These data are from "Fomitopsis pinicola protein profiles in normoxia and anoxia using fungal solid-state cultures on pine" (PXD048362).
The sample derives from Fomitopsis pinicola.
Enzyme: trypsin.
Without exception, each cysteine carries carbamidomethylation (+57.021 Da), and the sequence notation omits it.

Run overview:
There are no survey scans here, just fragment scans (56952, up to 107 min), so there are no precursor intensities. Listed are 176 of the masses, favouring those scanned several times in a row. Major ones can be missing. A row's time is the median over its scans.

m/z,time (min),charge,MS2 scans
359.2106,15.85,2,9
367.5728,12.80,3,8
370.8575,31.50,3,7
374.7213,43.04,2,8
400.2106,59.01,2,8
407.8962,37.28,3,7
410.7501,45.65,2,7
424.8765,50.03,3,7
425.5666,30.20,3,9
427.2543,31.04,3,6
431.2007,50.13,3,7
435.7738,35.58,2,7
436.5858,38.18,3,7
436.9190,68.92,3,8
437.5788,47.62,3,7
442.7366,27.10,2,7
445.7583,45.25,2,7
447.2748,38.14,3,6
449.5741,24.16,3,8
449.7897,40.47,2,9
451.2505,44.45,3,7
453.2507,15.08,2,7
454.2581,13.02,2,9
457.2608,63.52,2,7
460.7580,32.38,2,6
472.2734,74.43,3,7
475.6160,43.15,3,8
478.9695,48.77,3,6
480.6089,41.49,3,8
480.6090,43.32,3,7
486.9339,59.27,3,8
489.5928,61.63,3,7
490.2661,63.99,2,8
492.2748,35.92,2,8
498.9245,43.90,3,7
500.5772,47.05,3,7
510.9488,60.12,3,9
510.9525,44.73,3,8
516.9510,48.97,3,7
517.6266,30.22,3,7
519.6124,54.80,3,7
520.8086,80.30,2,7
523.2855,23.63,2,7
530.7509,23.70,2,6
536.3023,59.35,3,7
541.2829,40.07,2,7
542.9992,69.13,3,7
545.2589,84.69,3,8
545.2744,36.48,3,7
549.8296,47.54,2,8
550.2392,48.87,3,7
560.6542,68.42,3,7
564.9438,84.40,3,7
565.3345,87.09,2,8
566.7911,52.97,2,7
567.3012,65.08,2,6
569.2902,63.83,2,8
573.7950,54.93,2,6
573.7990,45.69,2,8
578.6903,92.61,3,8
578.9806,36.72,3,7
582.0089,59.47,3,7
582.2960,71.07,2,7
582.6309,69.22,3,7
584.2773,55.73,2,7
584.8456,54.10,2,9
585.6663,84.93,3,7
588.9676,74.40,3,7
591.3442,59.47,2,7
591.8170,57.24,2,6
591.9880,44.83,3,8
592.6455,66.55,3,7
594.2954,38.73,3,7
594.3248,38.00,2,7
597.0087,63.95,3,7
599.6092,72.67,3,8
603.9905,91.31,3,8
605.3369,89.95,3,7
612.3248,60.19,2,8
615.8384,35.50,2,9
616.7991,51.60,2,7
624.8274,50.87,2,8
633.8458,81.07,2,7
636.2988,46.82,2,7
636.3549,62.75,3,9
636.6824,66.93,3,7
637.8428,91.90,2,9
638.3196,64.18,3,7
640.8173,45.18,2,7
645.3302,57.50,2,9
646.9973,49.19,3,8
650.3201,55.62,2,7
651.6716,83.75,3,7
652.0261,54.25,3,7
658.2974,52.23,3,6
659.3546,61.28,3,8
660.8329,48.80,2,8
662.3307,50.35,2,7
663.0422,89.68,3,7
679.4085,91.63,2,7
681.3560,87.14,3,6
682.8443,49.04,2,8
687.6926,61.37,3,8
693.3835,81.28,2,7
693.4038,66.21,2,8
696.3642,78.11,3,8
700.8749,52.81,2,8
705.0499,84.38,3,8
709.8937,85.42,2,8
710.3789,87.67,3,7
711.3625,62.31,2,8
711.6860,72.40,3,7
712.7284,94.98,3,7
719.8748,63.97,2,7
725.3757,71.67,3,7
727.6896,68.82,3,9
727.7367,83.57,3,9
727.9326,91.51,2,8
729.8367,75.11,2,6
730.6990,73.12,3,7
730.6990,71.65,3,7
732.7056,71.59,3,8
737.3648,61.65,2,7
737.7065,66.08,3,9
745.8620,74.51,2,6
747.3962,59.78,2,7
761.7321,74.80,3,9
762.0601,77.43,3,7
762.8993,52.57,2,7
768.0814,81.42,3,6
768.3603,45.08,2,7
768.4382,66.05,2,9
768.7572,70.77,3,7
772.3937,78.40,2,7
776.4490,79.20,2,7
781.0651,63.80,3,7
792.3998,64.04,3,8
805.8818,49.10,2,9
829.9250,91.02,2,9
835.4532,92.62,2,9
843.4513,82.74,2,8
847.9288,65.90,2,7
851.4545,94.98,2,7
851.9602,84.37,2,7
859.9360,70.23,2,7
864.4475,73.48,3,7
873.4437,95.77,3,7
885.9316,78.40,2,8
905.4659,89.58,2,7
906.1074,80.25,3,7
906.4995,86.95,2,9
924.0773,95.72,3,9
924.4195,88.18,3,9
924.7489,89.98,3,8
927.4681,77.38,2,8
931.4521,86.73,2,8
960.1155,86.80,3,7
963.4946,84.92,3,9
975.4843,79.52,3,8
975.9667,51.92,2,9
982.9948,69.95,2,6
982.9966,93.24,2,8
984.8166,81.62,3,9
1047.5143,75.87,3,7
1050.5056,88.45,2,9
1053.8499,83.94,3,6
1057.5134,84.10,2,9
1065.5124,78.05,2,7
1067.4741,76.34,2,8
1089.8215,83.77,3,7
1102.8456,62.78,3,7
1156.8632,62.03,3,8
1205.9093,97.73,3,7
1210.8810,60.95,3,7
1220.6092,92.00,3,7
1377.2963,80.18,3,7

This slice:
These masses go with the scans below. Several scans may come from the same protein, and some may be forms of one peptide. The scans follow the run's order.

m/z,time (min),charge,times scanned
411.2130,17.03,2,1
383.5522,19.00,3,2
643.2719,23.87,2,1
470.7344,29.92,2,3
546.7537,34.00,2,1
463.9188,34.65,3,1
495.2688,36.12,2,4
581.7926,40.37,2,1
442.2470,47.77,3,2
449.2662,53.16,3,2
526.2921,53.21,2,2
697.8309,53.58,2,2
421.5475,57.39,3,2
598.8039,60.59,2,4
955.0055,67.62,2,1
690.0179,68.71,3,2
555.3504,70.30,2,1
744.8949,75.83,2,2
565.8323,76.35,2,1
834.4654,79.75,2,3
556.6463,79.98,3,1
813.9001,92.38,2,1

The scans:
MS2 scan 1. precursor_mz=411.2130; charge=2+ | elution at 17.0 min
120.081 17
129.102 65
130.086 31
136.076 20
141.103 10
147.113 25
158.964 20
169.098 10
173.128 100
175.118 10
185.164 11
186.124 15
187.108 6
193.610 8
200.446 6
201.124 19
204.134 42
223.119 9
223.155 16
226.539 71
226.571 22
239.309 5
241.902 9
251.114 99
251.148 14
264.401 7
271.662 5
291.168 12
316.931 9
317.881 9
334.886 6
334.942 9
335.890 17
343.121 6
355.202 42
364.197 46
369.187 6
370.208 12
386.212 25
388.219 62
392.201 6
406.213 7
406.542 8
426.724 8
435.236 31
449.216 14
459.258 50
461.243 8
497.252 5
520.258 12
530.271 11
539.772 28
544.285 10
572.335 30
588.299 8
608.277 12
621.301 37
Proposed peptide: SITAGGMGK
Certainty: firm
Source protein: Cytochrome b5 heme-binding domain-containing protein (FOMPIDRAFT_1028852, S8FPH1, Fomitopsis schrenkii)
Ion assignments:
y1-H2O 129.10
y1-NH3 130.09
y1 147.11
a2 173.13
y2-H2O 186.12
y2-NH3 187.11
b2 201.12
y2 204.13
b4-H2O 355.20
y4 392.20
y5 449.22
y6 520.26
y7 621.30

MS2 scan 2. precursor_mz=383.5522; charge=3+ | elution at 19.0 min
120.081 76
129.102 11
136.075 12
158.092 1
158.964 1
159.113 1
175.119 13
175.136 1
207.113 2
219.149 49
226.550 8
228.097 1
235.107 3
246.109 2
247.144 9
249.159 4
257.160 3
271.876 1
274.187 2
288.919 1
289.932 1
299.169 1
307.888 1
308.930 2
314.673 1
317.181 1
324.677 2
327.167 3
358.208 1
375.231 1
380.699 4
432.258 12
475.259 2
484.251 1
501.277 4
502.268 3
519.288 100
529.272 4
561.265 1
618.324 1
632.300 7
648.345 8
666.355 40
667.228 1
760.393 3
Proposed peptide: KAGDYIVLNR
Certainty: good
Source protein: glutamine--tRNA ligase (DAEQUDRAFT_749292, A0A165SV77, Daedalea quercina)
Ion assignments:
b3-H2O 2+ 120.08
immonium Y 136.08
y1-NH3 158.09
y1 175.12
b3 257.16
b6 2+ 324.68
y8 2+ 475.26
y9-NH3 2+ 502.27
b6 648.35

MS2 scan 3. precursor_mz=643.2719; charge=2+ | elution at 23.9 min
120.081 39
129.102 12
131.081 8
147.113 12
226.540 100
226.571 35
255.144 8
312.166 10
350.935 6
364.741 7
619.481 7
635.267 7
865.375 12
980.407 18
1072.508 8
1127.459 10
Proposed peptide: GTFDDCQDTVK
Certainty: good
Source protein: threonine synthase (FOMPIDRAFT_1035557, S8EFZ7, Fomitopsis schrenkii)
Ion assignments:
immonium F 120.08
y1-H2O 129.10
a2 131.08
y1 147.11
y7 865.38
y8 980.41
y9 1127.46

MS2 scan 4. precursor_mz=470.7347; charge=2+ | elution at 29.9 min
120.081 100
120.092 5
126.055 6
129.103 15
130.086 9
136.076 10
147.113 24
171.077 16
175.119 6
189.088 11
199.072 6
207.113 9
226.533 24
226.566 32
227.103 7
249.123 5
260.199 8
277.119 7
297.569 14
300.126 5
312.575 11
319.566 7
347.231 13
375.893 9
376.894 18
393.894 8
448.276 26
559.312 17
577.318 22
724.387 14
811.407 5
Proposed peptide: ESFETSLK
Certainty: firm
Source protein: NADP-dependent oxidoreductase domain-containing protein (FOMPIDRAFT_1126072, S8FK81, Fomitopsis schrenkii)
Ion assignments:
immonium F 120.08
y1-H2O 129.10
y1-NH3 130.09
y1 147.11
a2 189.09
b2-H2O 199.07
FE-CO internal 249.12
y2 260.20
FE internal 277.12
y3 347.23
y4 448.28
y5-H2O 559.31
y5 577.32
y6 724.39

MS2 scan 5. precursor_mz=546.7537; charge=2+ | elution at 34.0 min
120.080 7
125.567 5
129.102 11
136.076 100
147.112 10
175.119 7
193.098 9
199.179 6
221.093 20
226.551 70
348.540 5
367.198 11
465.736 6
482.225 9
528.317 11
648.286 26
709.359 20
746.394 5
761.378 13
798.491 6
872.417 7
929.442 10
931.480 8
Proposed peptide: YGYGAVDGYK
Certainty: firm
Source protein: P/Homo B domain-containing protein (FOMPIDRAFT_1025244, S8FEJ4, Fomitopsis schrenkii)
Ion assignments:
y1-H2O 129.10
immonium Y 136.08
y1 147.11
a2 193.10
b2 221.09
y3 367.20
y4 482.23
y7 709.36
y8 872.42
y9 929.44

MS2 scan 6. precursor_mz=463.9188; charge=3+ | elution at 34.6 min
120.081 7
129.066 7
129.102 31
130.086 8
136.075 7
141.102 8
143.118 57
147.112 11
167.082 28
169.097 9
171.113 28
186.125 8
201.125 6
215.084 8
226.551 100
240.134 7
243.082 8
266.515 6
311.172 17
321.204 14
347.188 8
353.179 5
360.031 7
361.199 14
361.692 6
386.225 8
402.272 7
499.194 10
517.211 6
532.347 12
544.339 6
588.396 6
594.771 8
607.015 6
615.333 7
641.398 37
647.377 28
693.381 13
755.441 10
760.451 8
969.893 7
Proposed peptide: QMEQLLDTGKVK
Certainty: good
Source protein: NADP-dependent oxidoreductase domain-containing protein (FOMPIDRAFT_1126072, S8FK81, Fomitopsis schrenkii)
Ion assignments:
y1-H2O 129.10
y1-NH3 130.09
y1 147.11
b2-NH3 243.08
b4-H2O 499.19
b4 517.21
y5 532.35
y6 647.38
y7 760.45

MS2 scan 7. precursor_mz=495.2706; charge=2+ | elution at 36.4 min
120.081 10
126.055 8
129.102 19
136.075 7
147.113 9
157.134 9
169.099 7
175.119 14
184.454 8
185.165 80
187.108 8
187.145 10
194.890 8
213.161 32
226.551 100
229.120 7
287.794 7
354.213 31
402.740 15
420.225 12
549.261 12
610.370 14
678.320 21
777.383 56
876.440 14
Proposed peptide: LVVEECLK
Certainty: firm
Source protein: Cytochrome b5 heme-binding domain-containing protein (FOMPIDRAFT_1028852, S8FPH1, Fomitopsis schrenkii)
Ion assignments:
y1-H2O 129.10
y1 147.11
a2 185.17
b2 213.16
VE internal 229.12
y3 420.23
y4 549.26
y5 678.32
y6 777.38
y7 876.44

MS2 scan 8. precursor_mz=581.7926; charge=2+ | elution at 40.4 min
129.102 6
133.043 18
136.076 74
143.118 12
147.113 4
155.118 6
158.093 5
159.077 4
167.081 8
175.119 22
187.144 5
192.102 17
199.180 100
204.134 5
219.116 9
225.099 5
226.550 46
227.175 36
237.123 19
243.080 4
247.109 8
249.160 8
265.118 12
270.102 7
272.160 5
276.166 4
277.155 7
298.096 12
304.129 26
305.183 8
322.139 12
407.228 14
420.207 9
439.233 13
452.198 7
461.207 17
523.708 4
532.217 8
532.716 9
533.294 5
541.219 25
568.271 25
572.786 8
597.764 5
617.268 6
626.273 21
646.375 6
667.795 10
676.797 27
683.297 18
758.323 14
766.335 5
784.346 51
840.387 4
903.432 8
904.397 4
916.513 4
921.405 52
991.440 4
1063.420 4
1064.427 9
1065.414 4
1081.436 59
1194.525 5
Compared with scan 6, this peptide measures about 227.16 Da lighter. Recurring here: scan 6's y1. Shifted by that mass: scan 6's y5 to 305.18 (y3 here), y6 to 420.21 (y4 here), y7 to 533.29 (y5 here).
Proposed peptide: QMEQLLDTGK
Certainty: good
Source protein: NADP-dependent oxidoreductase domain-containing protein (FOMPIDRAFT_1126072, S8FK81, Fomitopsis schrenkii)
Ion assignments:
y1-H2O 129.10
y1 147.11
y2 204.13
b2-NH3 243.08
y3 305.18
y4 420.21
y5 533.29
precursor-H2O 2+ 572.79
y6 646.38
b7-H2O 840.39
Likely also present: ILYTGICHTDEYTR (3+), giving y1 175.12, b2 227.18, y2 276.17, y3 439.23, y4 568.27, y5 683.30, y6 784.35, y7 921.41, y8 1081.44, y9 1194.53

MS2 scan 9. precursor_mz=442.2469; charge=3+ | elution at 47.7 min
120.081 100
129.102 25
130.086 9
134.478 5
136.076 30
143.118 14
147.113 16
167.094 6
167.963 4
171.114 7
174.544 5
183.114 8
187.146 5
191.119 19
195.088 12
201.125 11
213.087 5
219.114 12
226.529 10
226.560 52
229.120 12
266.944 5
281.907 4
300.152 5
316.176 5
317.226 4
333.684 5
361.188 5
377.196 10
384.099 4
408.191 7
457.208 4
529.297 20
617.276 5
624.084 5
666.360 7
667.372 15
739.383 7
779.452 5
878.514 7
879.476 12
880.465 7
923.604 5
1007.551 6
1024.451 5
Proposed peptide: FAVEVIHPDAVK
Certainty: firm
Source protein: Cytochrome b5 heme-binding domain-containing protein (FOMPIDRAFT_1028852, S8FPH1, Fomitopsis schrenkii)
Ion assignments:
immonium F 120.08
y1-H2O 129.10
y1-NH3 130.09
y1 147.11
a2 191.12
b2 219.11
y6 2+ 333.68
y5 529.30
y6 666.36
y7 779.45
y8 878.51
y9 1007.55

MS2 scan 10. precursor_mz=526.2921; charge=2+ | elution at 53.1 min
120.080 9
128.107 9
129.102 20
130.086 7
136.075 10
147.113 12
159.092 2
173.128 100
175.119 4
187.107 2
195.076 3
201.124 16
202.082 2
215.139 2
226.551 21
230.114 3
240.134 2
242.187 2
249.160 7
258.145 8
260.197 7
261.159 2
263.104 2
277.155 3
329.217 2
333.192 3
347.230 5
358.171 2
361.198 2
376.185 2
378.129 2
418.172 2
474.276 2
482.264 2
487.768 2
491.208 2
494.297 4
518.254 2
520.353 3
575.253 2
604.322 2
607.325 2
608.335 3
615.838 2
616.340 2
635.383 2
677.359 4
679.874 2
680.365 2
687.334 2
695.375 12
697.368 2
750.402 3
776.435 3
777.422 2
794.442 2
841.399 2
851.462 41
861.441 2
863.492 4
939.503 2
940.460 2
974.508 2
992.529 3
Proposed peptide: SIGVSNFSIK
Certainty: firm
Source protein: NADP-dependent oxidoreductase domain-containing protein (FOMPIDRAFT_1126072, S8FK81, Fomitopsis schrenkii)
Ion assignments:
immonium F 120.08
y1-H2O 129.10
y1-NH3 130.09
y1 147.11
a2 173.13
VS internal 187.11
b2 201.12
SN internal 202.08
b3-H2O 240.13
y2-H2O 242.19
b3 258.15
y2 260.20
y3-H2O 329.22
y3 347.23
GVSN internal 358.17
y4 494.30
y5 608.34
y6-H2O 677.36
y6 695.38
y7-H2O 776.44
y7-NH3 777.42
y7 794.44
y8 851.46
Likely also present: VTQQKEIDDFLIK (3+), giving y4 520.35, y6 750.40, y7 863.49, y8 992.53

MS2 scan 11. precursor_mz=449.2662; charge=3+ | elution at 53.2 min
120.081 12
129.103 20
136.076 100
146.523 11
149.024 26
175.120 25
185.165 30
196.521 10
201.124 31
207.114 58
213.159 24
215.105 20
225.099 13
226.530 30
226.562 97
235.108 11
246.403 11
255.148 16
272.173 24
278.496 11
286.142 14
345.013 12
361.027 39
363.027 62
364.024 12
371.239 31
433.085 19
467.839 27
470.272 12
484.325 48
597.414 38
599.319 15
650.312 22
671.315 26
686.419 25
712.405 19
Proposed peptide: SKDGYVVILVPR
Certainty: firm
Source protein: Cytochrome b5 heme-binding domain-containing protein (FOMPIDRAFT_1028852, S8FPH1, Fomitopsis schrenkii)
Ion assignments:
immonium Y 136.08
y1 175.12
y2-NH3 255.15
y2 272.17
y3 371.24
y4 484.33
y5 597.41
b6 650.31

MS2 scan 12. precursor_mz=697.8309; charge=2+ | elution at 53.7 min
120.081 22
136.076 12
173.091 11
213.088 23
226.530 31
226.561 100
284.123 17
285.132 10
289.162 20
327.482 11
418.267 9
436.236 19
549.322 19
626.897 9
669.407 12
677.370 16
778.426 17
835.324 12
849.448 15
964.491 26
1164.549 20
Proposed peptide: ETAEDATQIFGGR
Certainty: firm
Source protein: Cytochrome b5 heme-binding domain-containing protein (FOMPIDRAFT_1028852, S8FPH1, Fomitopsis schrenkii)
Ion assignments:
immonium F 120.08
TA internal 173.09
b2-H2O 213.09
b3-H2O 284.12
y3 289.16
y4 436.24
y5 549.32
y6 677.37
y7 778.43
y8 849.45
y9 964.49
y11 1164.55

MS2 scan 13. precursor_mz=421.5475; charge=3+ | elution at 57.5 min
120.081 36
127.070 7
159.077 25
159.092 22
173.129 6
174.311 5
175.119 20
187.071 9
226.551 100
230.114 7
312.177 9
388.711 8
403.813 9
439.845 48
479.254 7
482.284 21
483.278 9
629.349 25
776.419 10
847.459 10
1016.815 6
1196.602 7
Proposed peptide: DATQAFFGLHR
Certainty: firm
Source protein: Cytochrome b5 heme-binding domain-containing protein (FOMPIDRAFT_1028852, S8FPH1, Fomitopsis schrenkii)
Ion assignments:
immonium F 120.08
a2 159.08
y1 175.12
b2 187.07
TQ internal 230.11
y2 312.18
y6 2+ 388.71
y4 482.28
y5 629.35
y6 776.42
y7 847.46

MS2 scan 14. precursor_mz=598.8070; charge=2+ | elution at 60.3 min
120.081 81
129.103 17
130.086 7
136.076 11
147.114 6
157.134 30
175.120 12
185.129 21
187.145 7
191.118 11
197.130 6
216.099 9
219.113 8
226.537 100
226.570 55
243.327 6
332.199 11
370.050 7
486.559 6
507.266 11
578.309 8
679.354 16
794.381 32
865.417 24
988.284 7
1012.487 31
Proposed peptide: ALFADTAFNAR
Certainty: firm
Source protein: threonine synthase (FOMPIDRAFT_1035557, S8EFZ7, Fomitopsis schrenkii)
Ion assignments:
immonium F 120.08
a2 157.13
y1 175.12
b2 185.13
FA-CO internal 191.12
FA internal 219.11
b3 332.20
y4 507.27
y5 578.31
y6 679.35
y7 794.38
y8 865.42
y9 1012.49

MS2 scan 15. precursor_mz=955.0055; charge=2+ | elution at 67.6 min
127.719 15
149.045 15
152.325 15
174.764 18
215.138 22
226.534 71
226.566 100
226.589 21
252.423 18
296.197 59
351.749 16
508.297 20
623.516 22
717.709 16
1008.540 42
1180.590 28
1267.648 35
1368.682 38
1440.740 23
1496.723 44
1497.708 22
Proposed peptide: LTVVGATSGDTGSAAIYGLR
Certainty: good
Source protein: threonine synthase (FOMPIDRAFT_1035557, S8EFZ7, Fomitopsis schrenkii)
Ion assignments:
b2 215.14
b3-H2O 296.20
y4 508.30
y10 1008.54
y12 1180.59
y13 1267.65
y14 1368.68
y16 1496.72

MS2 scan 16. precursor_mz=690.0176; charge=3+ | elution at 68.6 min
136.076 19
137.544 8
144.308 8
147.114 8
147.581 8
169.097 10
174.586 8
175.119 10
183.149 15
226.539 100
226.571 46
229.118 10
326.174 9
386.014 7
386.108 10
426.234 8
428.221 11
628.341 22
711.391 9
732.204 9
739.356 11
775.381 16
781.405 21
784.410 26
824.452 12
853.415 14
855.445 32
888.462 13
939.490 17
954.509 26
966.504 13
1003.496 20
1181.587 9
Proposed peptide: IPIDVNEANVDLM(ox)SLSGHK
Certainty: good
Source protein: cysteine desulfurase (DAEQUDRAFT_726113, A0A165QQU0, Daedalea quercina)
Ion assignments:
y1 147.11
a2 183.15
PID internal 326.17
y4 428.22
y6 628.34
y7 775.38
b7 781.41
y8 888.46
y9-CH4SO 939.49
b9 966.50
y9 1003.50

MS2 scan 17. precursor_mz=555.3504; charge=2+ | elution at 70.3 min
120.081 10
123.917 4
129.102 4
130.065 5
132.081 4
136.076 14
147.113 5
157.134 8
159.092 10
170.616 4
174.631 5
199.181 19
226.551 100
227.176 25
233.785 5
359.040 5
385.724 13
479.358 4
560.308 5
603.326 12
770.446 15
Proposed peptide: LLLPLAVENK
Certainty: good
Source protein: DUF2828 domain-containing protein (FOMPIDRAFT_42401, S8F9S4, Fomitopsis schrenkii)
Ion assignments:
y1-H2O 129.10
y1 147.11
a2 199.18
b2 227.18
y7 2+ 385.72
y5 560.31
y7 770.45

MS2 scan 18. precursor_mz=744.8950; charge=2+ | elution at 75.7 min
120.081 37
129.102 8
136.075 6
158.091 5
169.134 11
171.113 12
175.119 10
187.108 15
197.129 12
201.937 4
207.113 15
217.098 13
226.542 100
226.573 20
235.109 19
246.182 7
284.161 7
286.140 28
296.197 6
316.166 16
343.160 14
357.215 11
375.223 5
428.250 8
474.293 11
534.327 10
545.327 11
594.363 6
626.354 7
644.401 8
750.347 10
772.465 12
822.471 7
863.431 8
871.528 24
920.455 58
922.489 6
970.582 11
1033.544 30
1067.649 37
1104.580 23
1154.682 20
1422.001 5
Proposed peptide: LGDVALGLFNQGER
Certainty: firm
Source protein: Glucooligosaccharide oxidase (DAEQUDRAFT_717674, A0A165LPX3, Daedalea quercina)
Ion assignments:
immonium F 120.08
y1-NH3 158.09
b2 171.11
y1 175.12
b3 286.14
GDVA internal 343.16
b7 626.35
y6 750.35
y7 863.43
y8 920.46
y9 1033.54
y10 1104.58

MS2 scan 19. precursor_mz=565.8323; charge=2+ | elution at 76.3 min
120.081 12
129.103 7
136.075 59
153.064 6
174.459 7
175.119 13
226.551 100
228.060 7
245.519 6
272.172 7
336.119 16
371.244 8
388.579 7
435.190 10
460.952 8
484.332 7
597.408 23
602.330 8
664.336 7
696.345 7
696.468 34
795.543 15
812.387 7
Compared with scan 11, the neutral mass is about 215.13 Da lighter. The peaks in common include that scan's y1, y2, y3, y4 and y5. Shifted by that mass: scan 11's b6 to 435.19 (b4 here).
Proposed peptide: DGYVVILVPR
Certainty: firm
Source protein: Cytochrome b5 heme-binding domain-containing protein (FOMPIDRAFT_1028852, S8FPH1, Fomitopsis schrenkii)
Ion assignments:
immonium Y 136.08
y1 175.12
y2 272.17
b3 336.12
y3 371.24
b4 435.19
y4 484.33
y5 597.41
y6 696.47
y7 795.54

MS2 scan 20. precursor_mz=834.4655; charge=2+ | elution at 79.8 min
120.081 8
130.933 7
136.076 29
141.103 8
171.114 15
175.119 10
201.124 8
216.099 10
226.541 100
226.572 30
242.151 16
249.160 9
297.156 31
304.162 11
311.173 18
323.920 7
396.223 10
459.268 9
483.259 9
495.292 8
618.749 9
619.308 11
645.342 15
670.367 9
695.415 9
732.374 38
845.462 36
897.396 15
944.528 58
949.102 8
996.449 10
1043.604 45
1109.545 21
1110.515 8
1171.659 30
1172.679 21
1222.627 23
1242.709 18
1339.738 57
Proposed peptide: LGASPAQVVISWGVQR
Certainty: firm
Source protein: NADP-dependent oxidoreductase domain-containing protein (FOMPIDRAFT_1126072, S8FK81, Fomitopsis schrenkii)
Ion assignments:
b2 171.11
y1 175.12
IS internal 201.12
GAS internal 216.10
b3 242.15
PAQ internal 297.16
b4-H2O 311.17
PAQV internal 396.22
y4 459.27
PAQVV internal 495.29
y5 645.34
y12 2+ 670.37
y6 732.37
y7 845.46
y8 944.53
y9 1043.60
y10 1171.66
y11 1242.71
y12 1339.74

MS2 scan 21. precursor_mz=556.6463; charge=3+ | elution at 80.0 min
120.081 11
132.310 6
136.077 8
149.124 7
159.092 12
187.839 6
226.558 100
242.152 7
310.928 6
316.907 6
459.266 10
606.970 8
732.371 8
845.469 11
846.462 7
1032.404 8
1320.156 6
The same neutral mass as scan 20, at another charge and at about the same time. Recurring here: scan 20's b3, y4, y6 and y7.
Proposed peptide: LGASPAQVVISWGVQR
Certainty: good
Source protein: NADP-dependent oxidoreductase domain-containing protein (FOMPIDRAFT_1126072, S8FK81, Fomitopsis schrenkii)
Ion assignments:
immonium W 159.09
b3 242.15
y4 459.27
y6 732.37
y7 845.47

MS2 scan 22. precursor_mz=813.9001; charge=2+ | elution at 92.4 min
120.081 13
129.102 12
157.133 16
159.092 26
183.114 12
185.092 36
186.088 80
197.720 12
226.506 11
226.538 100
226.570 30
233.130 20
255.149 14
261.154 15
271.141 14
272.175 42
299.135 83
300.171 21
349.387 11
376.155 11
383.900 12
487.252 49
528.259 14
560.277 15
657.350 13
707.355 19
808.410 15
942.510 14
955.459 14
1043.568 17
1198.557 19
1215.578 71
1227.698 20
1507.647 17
Proposed peptide: (ac)-AANIPYFTFNNGQK
Certainty: firm
Source protein: NADP-dependent oxidoreductase domain-containing protein (FOMPIDRAFT_1126072, S8FK81, Fomitopsis schrenkii)
Ion assignments:
immonium F 120.08
y1-H2O 129.10
b2 185.09
a3 271.14
b3 299.14
y5 560.28
y8 955.46
y10-NH3 1198.56
y10 1215.58

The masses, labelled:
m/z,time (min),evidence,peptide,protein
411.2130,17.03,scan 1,SITAGGMGK,Cytochrome b5 heme-binding domain-containing protein (S8FPH1)
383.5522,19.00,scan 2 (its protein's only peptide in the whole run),KAGDYIVLNR,glutamine--tRNA ligase (A0A165SV77) (rests on one peptide)
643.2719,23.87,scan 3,GTFDDCQDTVK,threonine synthase (S8EFZ7)
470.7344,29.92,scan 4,ESFETSLK,NADP-dependent oxidoreductase domain-containing protein (S8FK81)
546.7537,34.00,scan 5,YGYGAVDGYK,P/Homo B domain-containing protein (S8FEJ4)
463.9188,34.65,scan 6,QMEQLLDTGKVK,NADP-dependent oxidoreductase domain-containing protein (S8FK81)
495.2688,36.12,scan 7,LVVEECLK,Cytochrome b5 heme-binding domain-containing protein (S8FPH1)
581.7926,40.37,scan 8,QMEQLLDTGK,NADP-dependent oxidoreductase domain-containing protein (S8FK81)
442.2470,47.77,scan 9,FAVEVIHPDAVK,Cytochrome b5 heme-binding domain-containing protein (S8FPH1)
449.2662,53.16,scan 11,SKDGYVVILVPR,Cytochrome b5 heme-binding domain-containing protein (S8FPH1)
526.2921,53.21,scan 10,SIGVSNFSIK,NADP-dependent oxidoreductase domain-containing protein (S8FK81)
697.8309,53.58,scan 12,ETAEDATQIFGGR,Cytochrome b5 heme-binding domain-containing protein (S8FPH1)
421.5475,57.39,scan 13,DATQAFFGLHR,Cytochrome b5 heme-binding domain-containing protein (S8FPH1)
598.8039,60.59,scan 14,ALFADTAFNAR,threonine synthase (S8EFZ7)
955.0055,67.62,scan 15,LTVVGATSGDTGSAAIYGLR,threonine synthase (S8EFZ7)
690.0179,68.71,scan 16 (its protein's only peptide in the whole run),IPIDVNEANVDLM(ox)SLSGHK,cysteine desulfurase (A0A165QQU0) (rests on one peptide)
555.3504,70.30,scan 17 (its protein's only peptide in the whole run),LLLPLAVENK,DUF2828 domain-containing protein (S8F9S4) (rests on one peptide)
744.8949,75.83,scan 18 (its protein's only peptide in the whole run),LGDVALGLFNQGER,Glucooligosaccharide oxidase (A0A165LPX3) (rests on one peptide)
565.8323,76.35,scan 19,DGYVVILVPR,Cytochrome b5 heme-binding domain-containing protein (S8FPH1)
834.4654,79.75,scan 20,LGASPAQVVISWGVQR,NADP-dependent oxidoreductase domain-containing protein (S8FK81)
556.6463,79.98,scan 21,LGASPAQVVISWGVQR,NADP-dependent oxidoreductase domain-containing protein (S8FK81)
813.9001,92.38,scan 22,(ac)-AANIPYFTFNNGQK,NADP-dependent oxidoreductase domain-containing protein (S8FK81)

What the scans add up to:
- Scans 1, 7, 9, 11, 12, 13 and 19: 7 peptides of Cytochrome b5 heme-binding domain-containing protein (FOMPIDRAFT_1028852, S8FPH1, Fomitopsis schrenkii). These scans cover residues 56-66, 132-143, 299-310, 376-383 and 455-476 of its 516 residues.
- Scans 3, 14 and 15: 3 peptides of threonine synthase (FOMPIDRAFT_1035557, S8EFZ7, Fomitopsis schrenkii). These scans cover residues 144-163 and 202-223 of its 524 residues.
- Scans 4, 6, 8, 10, 20, 21 and 22: 6 peptides of NADP-dependent oxidoreductase domain-containing protein (FOMPIDRAFT_1126072, S8FK81, Fomitopsis schrenkii). These scans cover residues 2-15, 97-104, 143-164 and 235-250 of its 329 residues.